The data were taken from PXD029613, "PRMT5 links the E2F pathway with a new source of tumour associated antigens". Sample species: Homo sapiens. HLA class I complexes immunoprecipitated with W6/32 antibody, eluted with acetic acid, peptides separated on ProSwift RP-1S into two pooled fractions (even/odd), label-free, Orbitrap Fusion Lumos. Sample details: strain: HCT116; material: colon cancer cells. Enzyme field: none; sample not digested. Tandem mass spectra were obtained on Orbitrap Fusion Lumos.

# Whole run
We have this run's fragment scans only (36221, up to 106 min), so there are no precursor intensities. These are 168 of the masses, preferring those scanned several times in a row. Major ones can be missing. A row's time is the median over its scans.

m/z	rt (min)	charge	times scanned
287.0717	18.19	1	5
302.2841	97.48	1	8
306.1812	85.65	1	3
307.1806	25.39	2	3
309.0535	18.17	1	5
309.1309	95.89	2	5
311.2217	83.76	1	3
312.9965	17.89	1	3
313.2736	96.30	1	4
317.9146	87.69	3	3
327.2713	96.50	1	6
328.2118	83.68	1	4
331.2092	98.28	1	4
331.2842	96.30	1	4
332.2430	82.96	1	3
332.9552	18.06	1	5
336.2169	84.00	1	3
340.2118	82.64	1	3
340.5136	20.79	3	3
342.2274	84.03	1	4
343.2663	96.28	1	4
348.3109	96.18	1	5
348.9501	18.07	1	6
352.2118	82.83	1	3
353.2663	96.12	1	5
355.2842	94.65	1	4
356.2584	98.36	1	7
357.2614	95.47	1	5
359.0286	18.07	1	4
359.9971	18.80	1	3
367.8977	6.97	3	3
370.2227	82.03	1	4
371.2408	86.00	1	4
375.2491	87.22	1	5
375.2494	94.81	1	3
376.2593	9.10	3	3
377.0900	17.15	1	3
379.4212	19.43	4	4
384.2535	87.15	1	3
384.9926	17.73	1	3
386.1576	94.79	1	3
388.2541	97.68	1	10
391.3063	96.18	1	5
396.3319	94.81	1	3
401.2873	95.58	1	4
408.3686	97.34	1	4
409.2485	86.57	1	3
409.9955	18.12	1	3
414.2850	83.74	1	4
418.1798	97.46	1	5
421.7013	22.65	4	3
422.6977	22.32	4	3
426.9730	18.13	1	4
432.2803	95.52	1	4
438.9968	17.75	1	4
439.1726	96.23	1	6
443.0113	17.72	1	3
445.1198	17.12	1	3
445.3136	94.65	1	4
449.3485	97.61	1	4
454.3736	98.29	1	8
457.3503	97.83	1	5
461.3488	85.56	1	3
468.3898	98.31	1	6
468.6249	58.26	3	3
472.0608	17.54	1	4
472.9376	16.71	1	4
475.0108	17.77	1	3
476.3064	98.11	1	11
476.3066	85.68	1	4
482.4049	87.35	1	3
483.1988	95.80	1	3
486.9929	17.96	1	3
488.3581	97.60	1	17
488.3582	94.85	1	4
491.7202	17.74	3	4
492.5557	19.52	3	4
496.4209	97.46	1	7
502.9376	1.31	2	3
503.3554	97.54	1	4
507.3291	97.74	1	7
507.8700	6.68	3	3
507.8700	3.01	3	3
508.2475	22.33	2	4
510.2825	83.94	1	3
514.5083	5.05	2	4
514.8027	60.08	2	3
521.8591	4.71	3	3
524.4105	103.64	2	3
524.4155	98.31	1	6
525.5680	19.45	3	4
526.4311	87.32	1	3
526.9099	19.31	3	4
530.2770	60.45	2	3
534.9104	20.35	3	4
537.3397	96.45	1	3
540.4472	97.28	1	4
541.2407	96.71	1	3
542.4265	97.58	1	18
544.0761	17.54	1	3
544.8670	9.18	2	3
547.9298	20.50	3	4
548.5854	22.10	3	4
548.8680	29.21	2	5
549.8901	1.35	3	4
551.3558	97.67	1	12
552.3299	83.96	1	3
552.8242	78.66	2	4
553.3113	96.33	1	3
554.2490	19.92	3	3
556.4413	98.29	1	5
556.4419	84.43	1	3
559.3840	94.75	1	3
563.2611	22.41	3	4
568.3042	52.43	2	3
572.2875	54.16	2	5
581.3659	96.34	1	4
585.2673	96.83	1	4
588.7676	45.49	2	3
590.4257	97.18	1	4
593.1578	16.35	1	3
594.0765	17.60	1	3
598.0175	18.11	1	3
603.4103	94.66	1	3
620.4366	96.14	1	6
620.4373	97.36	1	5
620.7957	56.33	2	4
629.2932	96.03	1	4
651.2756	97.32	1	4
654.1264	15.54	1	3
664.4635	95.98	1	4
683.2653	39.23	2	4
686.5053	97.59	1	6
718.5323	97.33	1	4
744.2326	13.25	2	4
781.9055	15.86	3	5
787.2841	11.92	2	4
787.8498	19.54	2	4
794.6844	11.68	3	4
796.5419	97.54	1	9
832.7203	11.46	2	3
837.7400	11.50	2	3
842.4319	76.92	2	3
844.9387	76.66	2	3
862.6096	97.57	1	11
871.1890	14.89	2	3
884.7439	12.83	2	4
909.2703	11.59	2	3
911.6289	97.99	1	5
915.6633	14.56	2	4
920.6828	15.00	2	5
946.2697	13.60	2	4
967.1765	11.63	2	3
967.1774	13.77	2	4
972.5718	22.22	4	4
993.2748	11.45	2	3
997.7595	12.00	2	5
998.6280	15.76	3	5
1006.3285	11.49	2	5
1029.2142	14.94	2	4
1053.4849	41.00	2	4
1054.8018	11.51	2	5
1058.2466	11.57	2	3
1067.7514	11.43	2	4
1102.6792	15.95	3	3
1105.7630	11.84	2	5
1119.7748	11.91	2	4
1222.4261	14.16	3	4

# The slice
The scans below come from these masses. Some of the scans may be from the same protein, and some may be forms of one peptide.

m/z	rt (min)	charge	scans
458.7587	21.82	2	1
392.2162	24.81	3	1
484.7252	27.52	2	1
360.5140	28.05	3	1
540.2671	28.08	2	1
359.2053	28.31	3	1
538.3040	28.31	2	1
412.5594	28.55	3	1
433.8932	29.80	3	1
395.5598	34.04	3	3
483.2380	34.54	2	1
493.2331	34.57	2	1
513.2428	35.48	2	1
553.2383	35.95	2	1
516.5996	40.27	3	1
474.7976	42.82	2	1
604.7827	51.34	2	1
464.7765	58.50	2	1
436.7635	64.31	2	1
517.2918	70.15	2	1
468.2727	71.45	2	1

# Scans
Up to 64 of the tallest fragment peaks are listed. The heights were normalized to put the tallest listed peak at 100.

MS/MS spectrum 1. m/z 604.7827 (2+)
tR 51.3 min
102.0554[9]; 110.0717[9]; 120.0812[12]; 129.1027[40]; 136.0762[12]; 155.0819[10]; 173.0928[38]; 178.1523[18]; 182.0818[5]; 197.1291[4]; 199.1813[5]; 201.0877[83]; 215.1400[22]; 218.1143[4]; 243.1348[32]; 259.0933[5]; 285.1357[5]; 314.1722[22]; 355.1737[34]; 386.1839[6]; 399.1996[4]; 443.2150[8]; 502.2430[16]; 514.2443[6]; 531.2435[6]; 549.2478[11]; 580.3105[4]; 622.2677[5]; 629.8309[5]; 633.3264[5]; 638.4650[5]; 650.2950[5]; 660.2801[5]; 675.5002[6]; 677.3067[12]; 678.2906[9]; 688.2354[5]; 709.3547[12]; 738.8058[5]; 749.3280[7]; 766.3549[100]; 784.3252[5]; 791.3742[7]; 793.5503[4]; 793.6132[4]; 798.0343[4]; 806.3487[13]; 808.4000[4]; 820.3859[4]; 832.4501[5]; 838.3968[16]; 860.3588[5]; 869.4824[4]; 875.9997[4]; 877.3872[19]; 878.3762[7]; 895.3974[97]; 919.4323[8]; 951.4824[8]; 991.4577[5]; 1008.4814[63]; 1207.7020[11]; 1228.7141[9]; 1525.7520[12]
Sequences that fit:
- AEIEYTFHQA - 99%
Interpreted peaks: 766.3549 is y(6), 895.3974 is y(7), 201.0877 is b(2), 1008.4814 is y(8), 173.0928 is a(2), 355.1737 is y(3), 243.1348 is internal-EI, 215.1400 is internal-EI-CO, 314.1722 is b(3), 877.3872 is y(7)-H2O, 502.2430 is y(4), 136.0762 is Y immonium, 120.0812 is F immonium, 549.2478 is internal-YTFH, 110.0717 is H immonium, 102.0554 is E immonium, 443.2150 is b(4), 749.3280 is y(6)-NH3, 878.3762 is y(7)-NH3, 386.1839 is internal-TFH, 514.2443 is internal-TFHQ, 991.4577 is b(8), 285.1357 is internal-FH, 218.1143 is y(2)

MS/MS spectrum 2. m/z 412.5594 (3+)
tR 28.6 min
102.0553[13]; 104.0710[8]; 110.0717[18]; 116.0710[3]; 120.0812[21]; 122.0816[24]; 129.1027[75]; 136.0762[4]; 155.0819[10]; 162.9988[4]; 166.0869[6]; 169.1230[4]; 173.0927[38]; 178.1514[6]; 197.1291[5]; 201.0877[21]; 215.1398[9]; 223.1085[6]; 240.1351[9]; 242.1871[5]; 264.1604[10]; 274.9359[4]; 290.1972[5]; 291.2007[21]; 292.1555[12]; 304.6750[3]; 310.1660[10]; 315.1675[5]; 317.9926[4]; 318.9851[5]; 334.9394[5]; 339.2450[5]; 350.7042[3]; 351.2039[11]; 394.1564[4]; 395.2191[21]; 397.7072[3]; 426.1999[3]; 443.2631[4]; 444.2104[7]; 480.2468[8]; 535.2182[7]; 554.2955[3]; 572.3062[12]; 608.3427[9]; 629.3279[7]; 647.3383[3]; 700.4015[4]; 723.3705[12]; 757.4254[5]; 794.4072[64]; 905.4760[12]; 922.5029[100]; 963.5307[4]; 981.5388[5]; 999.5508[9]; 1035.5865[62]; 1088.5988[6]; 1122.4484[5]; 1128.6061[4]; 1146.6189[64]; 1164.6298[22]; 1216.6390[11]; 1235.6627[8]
Sequences that fit:
- AEIKADKEKGF - 99%
Interpreted peaks: 922.5029 is y(8), 1146.6189 is y(10)-H2O, 794.4072 is y(7), 1035.5865 is y(9), 173.0927 is a(2), 1164.6298 is y(10), 120.0812 is F immonium, 201.0877 is b(2), 102.0553 is E immonium, 905.4760 is y(8)-NH3, 723.3705 is y(6), 351.2039 is y(3), 608.3427 is y(5), 1235.6627 is parent, 480.2468 is y(4), 444.2104 is internal-ADKE, 223.1085 is y(2), 166.0869 is y(1), 242.1871 is internal-IK, 315.1675 is internal-KAD, 443.2631 is internal-KADK, 304.6750 is y(5)++, 397.7072 is y(7)++

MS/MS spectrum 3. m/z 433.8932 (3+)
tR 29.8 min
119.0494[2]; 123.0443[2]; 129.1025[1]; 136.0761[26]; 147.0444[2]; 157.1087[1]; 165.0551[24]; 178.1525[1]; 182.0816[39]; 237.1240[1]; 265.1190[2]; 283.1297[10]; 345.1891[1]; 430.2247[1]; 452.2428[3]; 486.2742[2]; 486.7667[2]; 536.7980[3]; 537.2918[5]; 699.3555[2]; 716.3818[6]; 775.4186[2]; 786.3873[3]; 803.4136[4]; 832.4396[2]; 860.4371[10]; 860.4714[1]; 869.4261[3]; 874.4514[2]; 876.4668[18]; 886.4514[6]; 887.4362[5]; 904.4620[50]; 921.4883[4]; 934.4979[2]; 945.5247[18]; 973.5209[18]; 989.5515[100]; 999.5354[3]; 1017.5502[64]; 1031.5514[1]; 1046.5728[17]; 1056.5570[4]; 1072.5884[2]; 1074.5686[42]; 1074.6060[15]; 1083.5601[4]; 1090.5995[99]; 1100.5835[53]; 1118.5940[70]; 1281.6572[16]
Sequences that fit:
- RTSSQRSTLTY - 99%
Interpreted peaks: 989.5515 is a(9), 1090.5995 is a(10), 1118.5940 is b(10), 1017.5502 is b(9), 1100.5835 is b(10)-H2O, 904.4620 is b(8), 182.0816 is y(1), 136.0761 is Y immonium, 876.4668 is a(8), 283.1297 is y(2), 886.4514 is b(8)-H2O, 716.3818 is b(6), 887.4362 is b(8)-NH3, 803.4136 is b(7), 999.5354 is b(9)-H2O, 786.3873 is b(7)-NH3, 775.4186 is a(7), 265.1190 is y(2)-H2O, 699.3555 is b(6)-NH3, 345.1891 is b(3)

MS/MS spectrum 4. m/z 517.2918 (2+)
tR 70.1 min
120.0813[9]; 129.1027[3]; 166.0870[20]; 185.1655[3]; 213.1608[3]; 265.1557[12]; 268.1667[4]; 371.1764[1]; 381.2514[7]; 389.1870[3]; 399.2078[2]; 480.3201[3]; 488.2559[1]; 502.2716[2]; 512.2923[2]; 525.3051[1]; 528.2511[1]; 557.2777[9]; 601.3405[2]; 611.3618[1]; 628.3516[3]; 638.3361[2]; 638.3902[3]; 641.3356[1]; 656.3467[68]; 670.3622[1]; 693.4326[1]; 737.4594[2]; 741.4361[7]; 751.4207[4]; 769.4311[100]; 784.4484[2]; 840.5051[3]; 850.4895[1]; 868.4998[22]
Sequences that fit:
- KEMPAVLVF - 99%
Interpreted peaks: 769.4311 is b(7), 656.3467 is b(6), 868.4998 is b(8), 166.0870 is y(1), 265.1557 is y(2), 120.0813 is F immonium, 557.2777 is b(5), 381.2514 is internal-PAVL, 741.4361 is a(7), 268.1667 is internal-PAV, 751.4207 is b(7)-H2O, 389.1870 is b(3), 628.3516 is a(6), 213.1608 is internal-VL, 840.5051 is a(8), 480.3201 is internal-PAVLV, 185.1655 is internal-VL-CO, 399.2078 is internal-MPAV, 638.3361 is b(6)-H2O, 850.4895 is b(8)-H2O, 371.1764 is b(3)-H2O

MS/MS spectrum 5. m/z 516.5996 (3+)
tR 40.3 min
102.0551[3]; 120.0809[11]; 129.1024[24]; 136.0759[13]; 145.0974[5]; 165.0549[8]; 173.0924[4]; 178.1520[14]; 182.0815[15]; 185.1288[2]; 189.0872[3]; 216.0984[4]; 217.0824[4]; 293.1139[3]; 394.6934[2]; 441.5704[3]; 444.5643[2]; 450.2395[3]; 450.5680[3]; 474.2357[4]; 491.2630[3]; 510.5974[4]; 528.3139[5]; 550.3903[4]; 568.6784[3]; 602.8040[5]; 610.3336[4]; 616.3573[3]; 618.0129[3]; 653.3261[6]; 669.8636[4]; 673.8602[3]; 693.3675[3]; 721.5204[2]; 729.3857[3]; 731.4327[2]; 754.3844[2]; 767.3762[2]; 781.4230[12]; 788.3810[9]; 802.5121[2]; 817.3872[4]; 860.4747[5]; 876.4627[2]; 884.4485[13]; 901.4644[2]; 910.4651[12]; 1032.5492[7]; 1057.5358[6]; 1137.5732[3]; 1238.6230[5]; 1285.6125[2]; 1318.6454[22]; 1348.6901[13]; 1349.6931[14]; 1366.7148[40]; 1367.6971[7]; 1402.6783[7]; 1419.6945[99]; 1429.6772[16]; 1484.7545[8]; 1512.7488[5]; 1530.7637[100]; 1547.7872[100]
Sequences that fit:
- KTNFFEKRVSEY - 99%
Interpreted peaks: 1547.7872 is parent, 1419.6945 is y(11), 1366.7148 is b(11), 1318.6454 is y(10), 182.0815 is y(1), 1349.6931 is b(11)-NH3, 136.0759 is Y immonium, 781.4230 is y(6), 910.4651 is y(7), 120.0809 is F immonium, 1402.6783 is y(11)-NH3, 653.3261 is y(5), 1057.5358 is y(8), 602.8040 is y(9)++, 610.3336 is b(10)-H2O++, 216.0984 is internal-TN, 474.2357 is b(4)-NH3, 217.0824 is internal-SE, 510.5974 is parent-H2O+++, 491.2630 is b(4), 102.0551 is E immonium, 293.1139 is y(2)-H2O, 189.0872 is internal-SE-CO, 767.3762 is b(6)

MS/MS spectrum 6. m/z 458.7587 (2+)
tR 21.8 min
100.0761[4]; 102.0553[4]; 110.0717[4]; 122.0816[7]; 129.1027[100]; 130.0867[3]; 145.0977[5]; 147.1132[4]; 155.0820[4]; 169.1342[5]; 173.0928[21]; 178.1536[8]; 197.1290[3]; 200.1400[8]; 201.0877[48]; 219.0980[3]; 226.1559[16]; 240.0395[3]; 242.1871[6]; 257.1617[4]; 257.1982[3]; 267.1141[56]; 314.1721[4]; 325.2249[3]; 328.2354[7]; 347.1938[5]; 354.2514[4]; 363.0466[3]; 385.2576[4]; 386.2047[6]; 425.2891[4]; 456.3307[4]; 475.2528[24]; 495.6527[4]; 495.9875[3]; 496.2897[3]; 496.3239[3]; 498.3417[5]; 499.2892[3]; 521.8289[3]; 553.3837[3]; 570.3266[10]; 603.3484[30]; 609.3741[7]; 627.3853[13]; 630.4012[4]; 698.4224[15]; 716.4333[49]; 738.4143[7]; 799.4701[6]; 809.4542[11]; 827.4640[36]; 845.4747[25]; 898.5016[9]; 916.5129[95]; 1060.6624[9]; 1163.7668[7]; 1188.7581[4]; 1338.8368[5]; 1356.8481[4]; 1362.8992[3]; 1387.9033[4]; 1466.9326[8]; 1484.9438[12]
Sequences that fit:
- AELKGAKEA - 99%
Interpreted peaks: 916.5129 is parent, 716.4333 is y(7), 201.0877 is b(2), 827.4640 is b(8), 603.3484 is y(6), 845.4747 is y(8), 475.2528 is y(5), 173.0928 is a(2), 698.4224 is b(7), 809.4542 is b(8)-H2O, 570.3266 is b(6), 799.4701 is a(8), 386.2047 is internal-GAKE, 347.1938 is y(3), 257.1617 is internal-KGA, 314.1721 is b(3), 385.2576 is internal-KGAK, 102.0553 is E immonium, 219.0980 is y(2), 499.2892 is b(5)

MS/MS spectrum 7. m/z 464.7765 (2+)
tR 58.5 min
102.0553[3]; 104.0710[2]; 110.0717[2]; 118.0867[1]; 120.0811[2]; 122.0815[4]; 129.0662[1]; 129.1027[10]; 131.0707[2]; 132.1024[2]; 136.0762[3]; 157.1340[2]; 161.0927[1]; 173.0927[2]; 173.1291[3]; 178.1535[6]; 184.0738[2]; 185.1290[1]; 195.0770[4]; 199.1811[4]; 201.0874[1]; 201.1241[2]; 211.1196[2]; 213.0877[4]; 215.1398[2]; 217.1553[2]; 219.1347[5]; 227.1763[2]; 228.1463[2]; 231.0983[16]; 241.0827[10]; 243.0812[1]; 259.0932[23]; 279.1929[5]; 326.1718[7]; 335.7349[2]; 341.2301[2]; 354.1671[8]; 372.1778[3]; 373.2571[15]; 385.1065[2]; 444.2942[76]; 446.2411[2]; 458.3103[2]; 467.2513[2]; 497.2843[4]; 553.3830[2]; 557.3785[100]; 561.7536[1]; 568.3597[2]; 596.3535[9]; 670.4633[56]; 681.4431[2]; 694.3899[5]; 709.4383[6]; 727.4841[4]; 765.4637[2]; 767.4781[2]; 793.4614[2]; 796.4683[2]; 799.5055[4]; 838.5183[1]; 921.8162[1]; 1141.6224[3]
Sequences that fit:
- EEILARVV - 99%
Interpreted peaks: 557.3785 is y(5), 444.2942 is y(4), 670.4633 is y(6), 259.0932 is b(2), 231.0983 is a(2), 373.2571 is y(3), 241.0827 is b(2)-H2O, 354.1671 is b(3)-H2O, 279.1929 is y(5)++, 694.3899 is b(6)-H2O, 199.1811 is internal-IL-CO, 799.5055 is y(7), 102.0553 is a(1), 372.1778 is b(3), 227.1763 is internal-IL, 341.2301 is internal-LAR, 793.4614 is b(7)-H2O, 217.1553 is y(2), 228.1463 is internal-AR, 157.1340 is internal-LA-CO, 335.7349 is y(6)++, 467.2513 is b(4)-H2O, 185.1290 is internal-LA, 118.0867 is y(1)

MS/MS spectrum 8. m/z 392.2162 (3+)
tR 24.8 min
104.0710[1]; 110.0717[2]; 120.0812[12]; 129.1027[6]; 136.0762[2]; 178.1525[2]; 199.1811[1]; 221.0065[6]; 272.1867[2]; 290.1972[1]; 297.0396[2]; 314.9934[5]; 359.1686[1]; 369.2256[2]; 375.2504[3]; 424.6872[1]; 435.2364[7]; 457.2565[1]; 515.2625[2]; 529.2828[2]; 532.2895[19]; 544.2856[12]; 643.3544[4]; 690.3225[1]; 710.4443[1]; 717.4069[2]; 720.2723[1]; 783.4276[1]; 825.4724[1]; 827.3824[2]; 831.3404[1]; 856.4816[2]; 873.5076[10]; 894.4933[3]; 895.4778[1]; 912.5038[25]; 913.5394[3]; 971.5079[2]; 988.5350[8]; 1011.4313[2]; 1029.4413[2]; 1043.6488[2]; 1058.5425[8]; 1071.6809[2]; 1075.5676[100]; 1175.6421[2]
Sequences that fit:
- VSDRGKPPRY - 99%
Interpreted peaks: 1075.5676 is y(9), 532.2895 is y(4), 873.5076 is y(7), 988.5350 is y(8), 1058.5425 is y(9)-NH3, 435.2364 is y(3), 643.3544 is b(6), 717.4069 is y(6), 136.0762 is Y immonium, 856.4816 is y(7)-NH3, 971.5079 is y(8)-NH3, 529.2828 is y(9)-H2O++, 515.2625 is b(5), 359.1686 is internal-SDR, 457.2565 is internal-DRGK

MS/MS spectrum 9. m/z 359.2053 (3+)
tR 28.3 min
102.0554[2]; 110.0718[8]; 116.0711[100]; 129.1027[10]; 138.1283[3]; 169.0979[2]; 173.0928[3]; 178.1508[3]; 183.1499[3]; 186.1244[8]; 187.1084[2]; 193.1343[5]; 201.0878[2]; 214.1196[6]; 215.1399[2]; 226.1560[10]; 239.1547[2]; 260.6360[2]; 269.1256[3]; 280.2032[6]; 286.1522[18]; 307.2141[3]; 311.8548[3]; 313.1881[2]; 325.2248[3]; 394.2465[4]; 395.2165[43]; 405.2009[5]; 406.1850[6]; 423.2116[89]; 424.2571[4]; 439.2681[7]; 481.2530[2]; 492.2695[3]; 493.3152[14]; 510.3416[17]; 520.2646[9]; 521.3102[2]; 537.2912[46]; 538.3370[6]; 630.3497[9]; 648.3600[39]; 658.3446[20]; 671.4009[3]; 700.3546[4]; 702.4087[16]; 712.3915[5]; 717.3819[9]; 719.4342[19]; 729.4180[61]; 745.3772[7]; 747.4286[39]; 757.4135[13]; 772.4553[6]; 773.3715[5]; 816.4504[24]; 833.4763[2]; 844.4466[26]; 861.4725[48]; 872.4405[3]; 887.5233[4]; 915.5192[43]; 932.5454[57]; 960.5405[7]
Sequences that fit:
- REHPKVNVP - 99%
Interpreted peaks: 116.0711 is y(1), 423.2116 is b(3), 729.4180 is b(6)-H2O, 932.5454 is a(8), 861.4725 is b(7), 395.2165 is a(3), 648.3600 is b(5), 747.4286 is b(6), 844.4466 is b(7)-NH3, 719.4342 is a(6), 286.1522 is b(2), 226.1560 is internal-PK, 630.3497 is b(5)-H2O, 520.2646 is b(4), 110.0718 is H immonium, 186.1244 is internal-VN-CO, 960.5405 is b(8), 439.2681 is internal-PKVN, 538.3370 is internal-PKVNV, 214.1196 is internal-VN, 406.1850 is b(3)-NH3, 405.2009 is b(3)-H2O, 492.2695 is a(4), 325.2248 is internal-PKV, 269.1256 is b(2)-NH3, 833.4763 is a(7), 215.1399 is y(2), 102.0554 is E immonium, 313.1881 is internal-VNV, 260.6360 is b(4)++

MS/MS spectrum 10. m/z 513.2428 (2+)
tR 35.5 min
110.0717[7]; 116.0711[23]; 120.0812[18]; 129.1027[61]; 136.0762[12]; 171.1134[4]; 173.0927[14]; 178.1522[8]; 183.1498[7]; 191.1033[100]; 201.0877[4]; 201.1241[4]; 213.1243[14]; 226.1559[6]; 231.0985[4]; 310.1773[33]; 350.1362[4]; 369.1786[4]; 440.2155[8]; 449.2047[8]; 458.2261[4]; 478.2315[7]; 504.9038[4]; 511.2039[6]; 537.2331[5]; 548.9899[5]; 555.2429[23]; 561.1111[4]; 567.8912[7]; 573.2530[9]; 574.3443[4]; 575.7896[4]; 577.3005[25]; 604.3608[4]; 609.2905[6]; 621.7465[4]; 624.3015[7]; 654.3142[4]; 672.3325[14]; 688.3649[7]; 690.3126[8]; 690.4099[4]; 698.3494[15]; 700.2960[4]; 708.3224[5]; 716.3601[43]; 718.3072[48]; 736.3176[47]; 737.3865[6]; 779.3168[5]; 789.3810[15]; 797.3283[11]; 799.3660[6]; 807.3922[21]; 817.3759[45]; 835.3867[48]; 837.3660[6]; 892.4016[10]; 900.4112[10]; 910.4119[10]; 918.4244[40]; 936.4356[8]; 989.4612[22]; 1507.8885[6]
Sequences that fit:
- EEKADYVTA - 99%
Interpreted peaks: 191.1033 is y(2), 718.3072 is b(6)-H2O, 835.3867 is b(7), 736.3176 is b(6), 817.3759 is b(7)-H2O, 918.4244 is b(8)-H2O, 555.2429 is b(5)-H2O, 807.3922 is a(7), 173.0927 is y(2)-H2O, 136.0762 is Y immonium, 573.2530 is b(5), 440.2155 is b(4)-H2O, 936.4356 is b(8), 449.2047 is internal-ADYV, 478.2315 is internal-KADY, 708.3224 is a(6), 231.0985 is a(2), 369.1786 is b(3)-H2O, 350.1362 is internal-ADY, 458.2261 is b(4), 201.1241 is internal-VT

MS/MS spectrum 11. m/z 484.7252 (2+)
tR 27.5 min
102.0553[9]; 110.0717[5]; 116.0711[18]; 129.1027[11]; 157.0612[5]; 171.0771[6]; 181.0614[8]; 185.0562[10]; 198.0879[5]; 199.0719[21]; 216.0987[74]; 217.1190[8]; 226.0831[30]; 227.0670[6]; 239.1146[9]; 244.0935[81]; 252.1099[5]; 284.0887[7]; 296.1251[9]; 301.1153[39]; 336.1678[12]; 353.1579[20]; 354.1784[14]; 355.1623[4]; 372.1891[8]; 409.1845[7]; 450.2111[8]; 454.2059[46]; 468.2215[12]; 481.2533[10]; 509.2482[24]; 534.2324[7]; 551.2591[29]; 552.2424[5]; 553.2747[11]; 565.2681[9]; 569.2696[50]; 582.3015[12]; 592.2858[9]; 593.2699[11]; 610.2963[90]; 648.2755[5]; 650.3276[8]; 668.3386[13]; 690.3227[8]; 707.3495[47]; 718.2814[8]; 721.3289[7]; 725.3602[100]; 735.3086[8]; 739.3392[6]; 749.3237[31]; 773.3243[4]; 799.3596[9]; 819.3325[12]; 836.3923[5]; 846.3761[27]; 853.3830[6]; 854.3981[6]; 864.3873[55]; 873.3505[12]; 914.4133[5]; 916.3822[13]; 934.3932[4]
Sequences that fit:
- NEGVTNHTP - 99%
Interpreted peaks: 725.3602 is y(7), 244.0935 is b(2), 216.0987 is a(2), 569.2696 is y(5), 707.3495 is y(7)-H2O, 454.2059 is internal-TNHT, 301.1153 is b(3), 226.0831 is b(2)-H2O, 551.2591 is y(5)-H2O, 353.1579 is internal-TNH, 116.0711 is y(1), 354.1784 is y(3), 668.3386 is y(6), 336.1678 is y(3)-H2O, 468.2215 is y(4), 239.1146 is internal-HT, 102.0553 is E immonium, 450.2111 is y(4)-H2O, 217.1190 is y(2), 372.1891 is internal-GVTN, 650.3276 is y(6)-H2O, 735.3086 is b(7)-NH3, 284.0887 is b(3)-NH3, 854.3981 is y(8), 853.3830 is b(8), 227.0670 is b(2)-NH3, 836.3923 is y(8)-H2O, 552.2424 is y(5)-NH3, 110.0717 is H immonium, 252.1099 is internal-NH

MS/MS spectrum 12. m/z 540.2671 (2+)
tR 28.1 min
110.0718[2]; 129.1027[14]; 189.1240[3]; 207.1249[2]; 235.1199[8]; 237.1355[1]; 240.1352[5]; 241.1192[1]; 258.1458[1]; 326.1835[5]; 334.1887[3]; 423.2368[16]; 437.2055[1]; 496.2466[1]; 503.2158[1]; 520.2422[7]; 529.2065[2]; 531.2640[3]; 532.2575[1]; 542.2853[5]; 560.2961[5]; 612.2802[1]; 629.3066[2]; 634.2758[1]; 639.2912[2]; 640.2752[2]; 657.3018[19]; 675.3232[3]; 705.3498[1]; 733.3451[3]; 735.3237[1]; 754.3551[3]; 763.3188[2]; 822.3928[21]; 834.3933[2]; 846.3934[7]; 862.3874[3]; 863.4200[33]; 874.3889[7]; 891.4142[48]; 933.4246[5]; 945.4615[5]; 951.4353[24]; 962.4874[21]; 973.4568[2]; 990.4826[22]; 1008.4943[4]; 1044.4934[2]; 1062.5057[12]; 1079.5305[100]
Sequences that fit:
- KEFDHPHVA - 99%
Interpreted peaks: 1079.5305 is parent, 891.4142 is b(7), 863.4200 is a(7), 951.4353 is y(8), 990.4826 is b(8), 962.4874 is a(8), 822.3928 is y(7), 657.3018 is b(5), 423.2368 is y(4), 235.1199 is internal-HP, 520.2422 is b(4), 874.3889 is b(7)-NH3, 933.4246 is y(8)-H2O, 560.2961 is y(5), 326.1835 is y(3), 240.1352 is b(2)-H2O, 531.2640 is parent-H2O++, 189.1240 is y(2), 675.3232 is y(6), 334.1887 is internal-PHV, 754.3551 is b(6), 629.3066 is a(5), 207.1249 is internal-HP-CO, 973.4568 is b(8)-NH3, 640.2752 is b(5)-NH3, 639.2912 is b(5)-H2O, 110.0718 is H immonium, 529.2065 is internal-EFDH, 237.1355 is internal-HV, 241.1192 is b(2)-NH3, 258.1458 is b(2), 503.2158 is b(4)-NH3, 437.2055 is b(7)-H2O++

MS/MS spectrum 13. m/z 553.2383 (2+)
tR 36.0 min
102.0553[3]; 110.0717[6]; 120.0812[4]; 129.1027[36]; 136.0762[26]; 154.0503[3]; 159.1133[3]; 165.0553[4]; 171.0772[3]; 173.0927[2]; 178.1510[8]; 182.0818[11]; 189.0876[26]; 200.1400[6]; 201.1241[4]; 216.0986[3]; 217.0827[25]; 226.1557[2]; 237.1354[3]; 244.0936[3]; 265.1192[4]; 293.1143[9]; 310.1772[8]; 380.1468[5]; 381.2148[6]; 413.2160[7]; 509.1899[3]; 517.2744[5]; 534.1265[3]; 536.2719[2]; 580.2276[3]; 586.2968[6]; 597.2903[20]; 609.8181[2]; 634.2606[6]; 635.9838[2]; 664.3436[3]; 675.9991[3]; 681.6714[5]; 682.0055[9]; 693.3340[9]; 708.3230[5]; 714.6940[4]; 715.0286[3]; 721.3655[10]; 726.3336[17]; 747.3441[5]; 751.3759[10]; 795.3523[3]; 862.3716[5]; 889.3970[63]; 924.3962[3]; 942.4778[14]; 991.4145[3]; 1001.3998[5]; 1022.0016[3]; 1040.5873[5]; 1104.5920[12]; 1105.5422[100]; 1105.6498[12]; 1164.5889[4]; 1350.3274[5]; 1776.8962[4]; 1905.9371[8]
Sequences that fit:
- SEYESEAKY - 99%
Interpreted peaks: 889.3970 is y(7), 136.0762 is Y immonium, 189.0876 is a(2), 217.0827 is b(2), 597.2903 is y(5), 726.3336 is y(6), 182.0818 is y(1), 310.1772 is y(2), 381.2148 is y(3), 380.1468 is b(3), 708.3230 is y(6)-H2O, 924.3962 is b(8), 102.0553 is E immonium, 509.1899 is b(4)

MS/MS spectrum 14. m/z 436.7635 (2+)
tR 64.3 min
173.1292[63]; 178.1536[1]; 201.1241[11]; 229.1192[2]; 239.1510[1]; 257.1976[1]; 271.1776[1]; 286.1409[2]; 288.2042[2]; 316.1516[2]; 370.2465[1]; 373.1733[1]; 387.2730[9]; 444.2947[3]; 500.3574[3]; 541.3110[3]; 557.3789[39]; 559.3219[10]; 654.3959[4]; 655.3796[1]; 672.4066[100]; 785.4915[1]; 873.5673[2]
Sequences that fit:
- SLDGIVRL - 99%
Interpreted peaks: 672.4066 is y(6), 173.1292 is a(2), 557.3789 is y(5), 201.1241 is b(2), 387.2730 is y(3), 654.3959 is y(6)-H2O, 500.3574 is y(4), 286.1409 is internal-LDG, 316.1516 is b(3), 288.2042 is y(2), 229.1192 is internal-LD, 655.3796 is y(6)-NH3, 785.4915 is y(7), 373.1733 is b(4), 370.2465 is y(3)-NH3, 271.1776 is y(2)-NH3

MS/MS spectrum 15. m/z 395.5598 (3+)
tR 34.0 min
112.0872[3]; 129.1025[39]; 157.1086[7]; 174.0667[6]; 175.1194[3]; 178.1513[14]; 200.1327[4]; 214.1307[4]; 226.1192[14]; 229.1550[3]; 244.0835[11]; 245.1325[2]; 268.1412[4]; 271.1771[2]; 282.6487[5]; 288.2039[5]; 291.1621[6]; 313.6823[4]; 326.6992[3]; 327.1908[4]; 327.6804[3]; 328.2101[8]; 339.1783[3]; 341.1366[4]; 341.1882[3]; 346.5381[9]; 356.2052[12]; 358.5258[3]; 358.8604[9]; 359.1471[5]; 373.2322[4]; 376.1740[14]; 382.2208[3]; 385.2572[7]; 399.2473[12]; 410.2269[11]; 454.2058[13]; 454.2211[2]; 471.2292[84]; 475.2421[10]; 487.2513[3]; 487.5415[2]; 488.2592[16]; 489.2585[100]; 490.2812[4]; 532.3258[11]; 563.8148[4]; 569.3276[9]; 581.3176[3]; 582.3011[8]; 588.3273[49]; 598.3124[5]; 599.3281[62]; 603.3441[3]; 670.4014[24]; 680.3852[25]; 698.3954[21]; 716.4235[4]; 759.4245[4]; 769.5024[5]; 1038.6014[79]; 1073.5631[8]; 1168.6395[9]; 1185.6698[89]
Sequences that fit: not identified

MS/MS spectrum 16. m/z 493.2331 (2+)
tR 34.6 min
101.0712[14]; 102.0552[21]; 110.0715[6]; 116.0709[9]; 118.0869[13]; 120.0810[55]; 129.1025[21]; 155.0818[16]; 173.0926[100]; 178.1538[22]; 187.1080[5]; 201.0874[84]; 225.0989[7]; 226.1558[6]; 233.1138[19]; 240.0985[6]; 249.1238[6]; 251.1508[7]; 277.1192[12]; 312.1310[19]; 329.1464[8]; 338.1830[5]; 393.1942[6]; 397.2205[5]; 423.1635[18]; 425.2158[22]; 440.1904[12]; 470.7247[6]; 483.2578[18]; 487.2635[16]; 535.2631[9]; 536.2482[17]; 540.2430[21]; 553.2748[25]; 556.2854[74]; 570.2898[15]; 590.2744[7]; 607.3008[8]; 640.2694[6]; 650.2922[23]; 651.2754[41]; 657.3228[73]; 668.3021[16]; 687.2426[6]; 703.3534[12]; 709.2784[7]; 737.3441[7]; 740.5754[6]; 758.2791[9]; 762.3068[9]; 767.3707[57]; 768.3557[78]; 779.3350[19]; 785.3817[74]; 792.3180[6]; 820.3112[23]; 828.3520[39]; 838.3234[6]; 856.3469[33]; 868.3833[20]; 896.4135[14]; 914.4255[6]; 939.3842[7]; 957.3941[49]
Sequences that fit:
- AEQSSHIDV - 99%
Interpreted peaks: 173.0926 is a(2), 201.0874 is b(2), 768.3557 is y(7)-NH3, 785.3817 is y(7), 657.3228 is y(6), 767.3707 is y(7)-H2O, 425.2158 is internal-SSHI, 102.0552 is E immonium, 868.3833 is b(8), 233.1138 is y(2), 312.1310 is internal-SSH, 483.2578 is y(4), 570.2898 is y(5), 896.4135 is y(8)-H2O, 101.0712 is Q immonium, 118.0869 is y(1), 440.1904 is internal-QSSH, 329.1464 is b(3), 225.0989 is internal-SH, 251.1508 is internal-HI, 914.4255 is y(8), 110.0715 is H immonium, 393.1942 is y(7)++, 640.2694 is b(6), 338.1830 is internal-SHI

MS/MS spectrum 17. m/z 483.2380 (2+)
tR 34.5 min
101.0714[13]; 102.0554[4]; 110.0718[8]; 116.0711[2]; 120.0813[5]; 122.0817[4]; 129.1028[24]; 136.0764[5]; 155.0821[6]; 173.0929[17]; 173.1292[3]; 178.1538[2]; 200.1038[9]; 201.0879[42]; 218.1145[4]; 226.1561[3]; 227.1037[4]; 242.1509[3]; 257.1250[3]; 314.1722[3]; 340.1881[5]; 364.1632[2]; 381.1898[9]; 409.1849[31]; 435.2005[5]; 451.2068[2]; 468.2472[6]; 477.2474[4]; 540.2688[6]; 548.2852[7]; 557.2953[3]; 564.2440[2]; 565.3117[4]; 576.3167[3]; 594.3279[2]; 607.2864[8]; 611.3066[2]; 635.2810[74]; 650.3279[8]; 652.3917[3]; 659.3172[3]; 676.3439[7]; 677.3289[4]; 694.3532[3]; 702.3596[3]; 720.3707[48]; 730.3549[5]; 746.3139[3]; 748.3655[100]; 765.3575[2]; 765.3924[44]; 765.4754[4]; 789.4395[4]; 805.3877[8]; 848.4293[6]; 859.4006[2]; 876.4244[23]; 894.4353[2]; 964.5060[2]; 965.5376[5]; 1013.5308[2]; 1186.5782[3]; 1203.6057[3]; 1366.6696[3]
Sequences that fit:
- AEAHPELQA - 99%
Interpreted peaks: 748.3655 is b(7), 635.2810 is b(6), 720.3707 is a(7), 765.3924 is y(7), 201.0879 is b(2), 409.1849 is b(4), 876.4244 is b(8), 173.0929 is a(2), 101.0714 is Q immonium, 200.1038 is y(2)-H2O, 381.1898 is a(4), 110.0718 is H immonium, 607.2864 is a(6), 676.3439 is y(6)-H2O, 540.2688 is y(5)-NH3, 848.4293 is a(8), 468.2472 is internal-PELQ, 340.1881 is internal-PEL, 730.3549 is b(7)-H2O, 435.2005 is internal-EAHP, 218.1145 is y(2), 227.1037 is internal-PE, 677.3289 is y(6)-NH3, 102.0554 is E immonium, 477.2474 is internal-HPEL, 314.1722 is y(3)-NH3, 694.3532 is y(6), 242.1509 is internal-LQ, 557.2953 is y(5), 894.4353 is y(8), 364.1632 is internal-HPE, 859.4006 is b(8)-NH3

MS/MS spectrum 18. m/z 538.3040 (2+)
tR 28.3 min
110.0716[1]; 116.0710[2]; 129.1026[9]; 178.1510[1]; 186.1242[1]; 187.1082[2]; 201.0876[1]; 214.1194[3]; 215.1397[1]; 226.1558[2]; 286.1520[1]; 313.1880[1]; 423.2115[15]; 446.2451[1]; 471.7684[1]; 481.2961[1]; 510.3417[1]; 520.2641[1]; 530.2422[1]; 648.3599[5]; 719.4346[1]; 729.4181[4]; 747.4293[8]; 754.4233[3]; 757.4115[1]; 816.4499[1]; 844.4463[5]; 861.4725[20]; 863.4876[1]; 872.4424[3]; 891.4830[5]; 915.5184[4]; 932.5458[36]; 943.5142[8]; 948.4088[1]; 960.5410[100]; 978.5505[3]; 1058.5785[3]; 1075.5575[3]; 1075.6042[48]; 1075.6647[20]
The same neutral mass as scan 9, in a different charge state and at about the same time. Recurring here: that scan's b(3), b(4), b(5), b(6), b(7), b(8), y(1) and y(2).
Sequences that fit:
- REHPKVNVP - 99%
Interpreted peaks: 960.5410 is b(8), 1075.6042 is parent, 932.5458 is a(8), 861.4725 is b(7), 423.2115 is b(3), 943.5142 is b(8)-NH3, 747.4293 is b(6), 844.4463 is b(7)-NH3, 648.3599 is b(5), 729.4181 is b(6)-H2O, 214.1194 is internal-VN, 116.0710 is y(1), 226.1558 is internal-PK, 215.1397 is y(2), 286.1520 is b(2), 186.1242 is internal-VN-CO, 471.7684 is b(8)-H2O++, 110.0716 is H immonium, 313.1880 is internal-VNV, 719.4346 is a(6), 520.2641 is b(4)

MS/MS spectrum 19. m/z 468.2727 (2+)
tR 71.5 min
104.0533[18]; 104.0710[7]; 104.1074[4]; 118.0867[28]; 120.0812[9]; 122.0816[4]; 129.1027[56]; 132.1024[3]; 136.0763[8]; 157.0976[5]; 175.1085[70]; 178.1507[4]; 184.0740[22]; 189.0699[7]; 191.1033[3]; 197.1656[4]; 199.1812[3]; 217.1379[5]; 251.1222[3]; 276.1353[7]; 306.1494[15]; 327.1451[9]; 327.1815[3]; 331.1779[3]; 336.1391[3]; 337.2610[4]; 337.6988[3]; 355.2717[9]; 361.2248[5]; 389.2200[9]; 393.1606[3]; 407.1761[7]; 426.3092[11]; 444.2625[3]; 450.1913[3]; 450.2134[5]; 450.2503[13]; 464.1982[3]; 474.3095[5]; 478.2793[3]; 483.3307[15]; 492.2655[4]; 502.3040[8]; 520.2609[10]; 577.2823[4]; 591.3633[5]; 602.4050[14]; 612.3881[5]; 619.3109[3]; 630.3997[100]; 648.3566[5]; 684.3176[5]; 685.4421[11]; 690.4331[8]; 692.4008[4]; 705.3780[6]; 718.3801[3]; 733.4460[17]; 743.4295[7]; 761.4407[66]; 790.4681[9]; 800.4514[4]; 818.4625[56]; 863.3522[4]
Sequences that fit:
- KLLAGFMGV - 99%
Interpreted peaks: 630.3997 is b(6), 175.1085 is y(2), 761.4407 is b(7), 818.4625 is b(8), 118.0867 is y(1), 104.0533 is M immonium, 733.4460 is a(7), 483.3307 is b(5), 306.1494 is y(3), 602.4050 is a(6), 426.3092 is b(4), 790.4681 is a(8), 120.0812 is F immonium, 389.2200 is internal-LAGF, 355.2717 is b(3), 407.1761 is internal-AGFM, 189.0699 is internal-MG, 276.1353 is internal-AGF, 743.4295 is b(7)-H2O, 157.0976 is y(2)-H2O, 612.3881 is b(6)-H2O, 800.4514 is b(8)-H2O, 337.2610 is b(3)-H2O, 336.1391 is internal-GFM, 393.1606 is internal-GFMG

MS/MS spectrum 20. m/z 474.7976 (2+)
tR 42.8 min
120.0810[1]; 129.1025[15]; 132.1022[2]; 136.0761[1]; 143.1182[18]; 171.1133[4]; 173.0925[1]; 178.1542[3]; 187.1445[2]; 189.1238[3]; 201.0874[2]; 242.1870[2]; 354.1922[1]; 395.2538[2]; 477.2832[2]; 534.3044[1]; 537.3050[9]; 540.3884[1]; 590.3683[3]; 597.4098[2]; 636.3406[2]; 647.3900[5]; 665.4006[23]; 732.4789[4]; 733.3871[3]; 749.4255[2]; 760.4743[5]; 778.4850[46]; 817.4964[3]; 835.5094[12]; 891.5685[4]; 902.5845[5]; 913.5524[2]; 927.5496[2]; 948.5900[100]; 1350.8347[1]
Sequences that fit:
- GLLKKGYGL - 99%
Interpreted peaks: 948.5900 is parent, 778.4850 is y(7), 665.4006 is y(6), 143.1182 is a(2), 537.3050 is y(5), 760.4743 is b(7), 171.1133 is b(2), 891.5685 is y(8), 732.4789 is a(7), 189.1238 is y(2), 817.4964 is b(8), 242.1870 is internal-LK, 132.1022 is y(1), 597.4098 is b(6), 477.2832 is internal-KKGY, 136.0761 is Y immonium, 540.3884 is b(5)

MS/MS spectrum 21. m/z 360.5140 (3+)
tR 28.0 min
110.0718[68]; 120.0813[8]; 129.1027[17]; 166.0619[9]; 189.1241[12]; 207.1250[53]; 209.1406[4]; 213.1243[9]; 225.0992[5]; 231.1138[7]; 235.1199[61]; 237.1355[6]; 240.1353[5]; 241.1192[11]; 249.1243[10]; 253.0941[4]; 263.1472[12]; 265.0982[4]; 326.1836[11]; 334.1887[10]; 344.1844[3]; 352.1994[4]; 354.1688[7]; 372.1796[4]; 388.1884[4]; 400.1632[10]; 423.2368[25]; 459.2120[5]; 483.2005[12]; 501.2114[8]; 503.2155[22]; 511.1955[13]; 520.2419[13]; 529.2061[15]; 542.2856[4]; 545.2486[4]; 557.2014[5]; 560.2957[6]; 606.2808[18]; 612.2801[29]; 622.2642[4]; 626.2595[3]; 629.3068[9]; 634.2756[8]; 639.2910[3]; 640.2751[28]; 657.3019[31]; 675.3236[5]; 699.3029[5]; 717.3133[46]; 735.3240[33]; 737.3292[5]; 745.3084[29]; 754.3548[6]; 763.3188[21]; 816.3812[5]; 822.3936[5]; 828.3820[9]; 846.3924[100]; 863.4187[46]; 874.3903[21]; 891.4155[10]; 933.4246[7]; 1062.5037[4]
The same neutral mass as scan 12, in a different charge state and at about the same time. The peaks in common include scan 12's b(6), b(7), y(2), y(3), y(4), y(5), y(6) and y(7).
Sequences that fit:
- KEFDHPHVA - 99%
Interpreted peaks: 110.0718 is H immonium, 863.4187 is a(7), 657.3019 is b(5), 640.2751 is b(5)-NH3, 423.2368 is y(4), 503.2155 is b(4)-NH3, 874.3903 is b(7)-NH3, 529.2061 is internal-EFDH, 520.2419 is b(4), 189.1241 is y(2), 326.1836 is y(3), 241.1192 is b(2)-NH3, 891.4155 is b(7), 334.1887 is internal-PHV, 400.1632 is internal-FDH, 629.3068 is a(5), 120.0813 is F immonium, 933.4246 is y(8)-H2O, 560.2957 is y(5), 754.3548 is b(6), 240.1353 is b(2)-H2O, 822.3936 is y(7), 737.3292 is b(6)-NH3, 675.3236 is y(6), 372.1796 is internal-HPH, 388.1884 is b(3)-NH3, 639.2910 is b(5)-H2O

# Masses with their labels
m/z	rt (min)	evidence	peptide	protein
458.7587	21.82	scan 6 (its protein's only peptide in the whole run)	AELKGAKEA	ZNF830 (rests on one peptide)
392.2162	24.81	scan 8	VSDRGKPPRY	PCDH1
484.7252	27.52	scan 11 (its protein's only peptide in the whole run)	NEGVTNHTP	MDM1 (rests on one peptide)
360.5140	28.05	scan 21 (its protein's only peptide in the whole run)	KEFDHPHVA	TYRO3 (rests on one peptide)
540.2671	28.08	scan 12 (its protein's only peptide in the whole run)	KEFDHPHVA	TYRO3 (rests on one peptide)
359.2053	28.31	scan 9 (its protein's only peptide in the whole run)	REHPKVNVP	NUCB1 (rests on one peptide)
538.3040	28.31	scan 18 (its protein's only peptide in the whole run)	REHPKVNVP	NUCB1 (rests on one peptide)
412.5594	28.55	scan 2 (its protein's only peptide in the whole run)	AEIKADKEKGF	WDR91 (rests on one peptide)
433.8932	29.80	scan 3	RTSSQRSTLTY	PKP4
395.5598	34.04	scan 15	not assigned	-
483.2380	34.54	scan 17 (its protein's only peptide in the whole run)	AEAHPELQA	KIF21B (rests on one peptide)
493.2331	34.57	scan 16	AEQSSHIDV	VIRMA
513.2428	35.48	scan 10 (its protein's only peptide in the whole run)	EEKADYVTA	APOL6 (rests on one peptide)
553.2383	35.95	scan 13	SEYESEAKY	HAUS1
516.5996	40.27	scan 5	KTNFFEKRVSEY	RRM2B
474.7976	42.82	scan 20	GLLKKGYGL	LANCL1
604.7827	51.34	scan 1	AEIEYTFHQA	PCDH1
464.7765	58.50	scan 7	EEILARVV	CAPN2
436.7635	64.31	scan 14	SLDGIVRL	AAMP
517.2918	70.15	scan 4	KEMPAVLVF	TMX3
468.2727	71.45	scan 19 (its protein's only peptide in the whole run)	KLLAGFMGV	KLHL7 (rests on one peptide)

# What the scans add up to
- Scans 1 and 8: 2 peptides of Protocadherin-1 (PCDH1, Q08174). These scans cover residues 313-322 and 794-803 of its 1060 residues.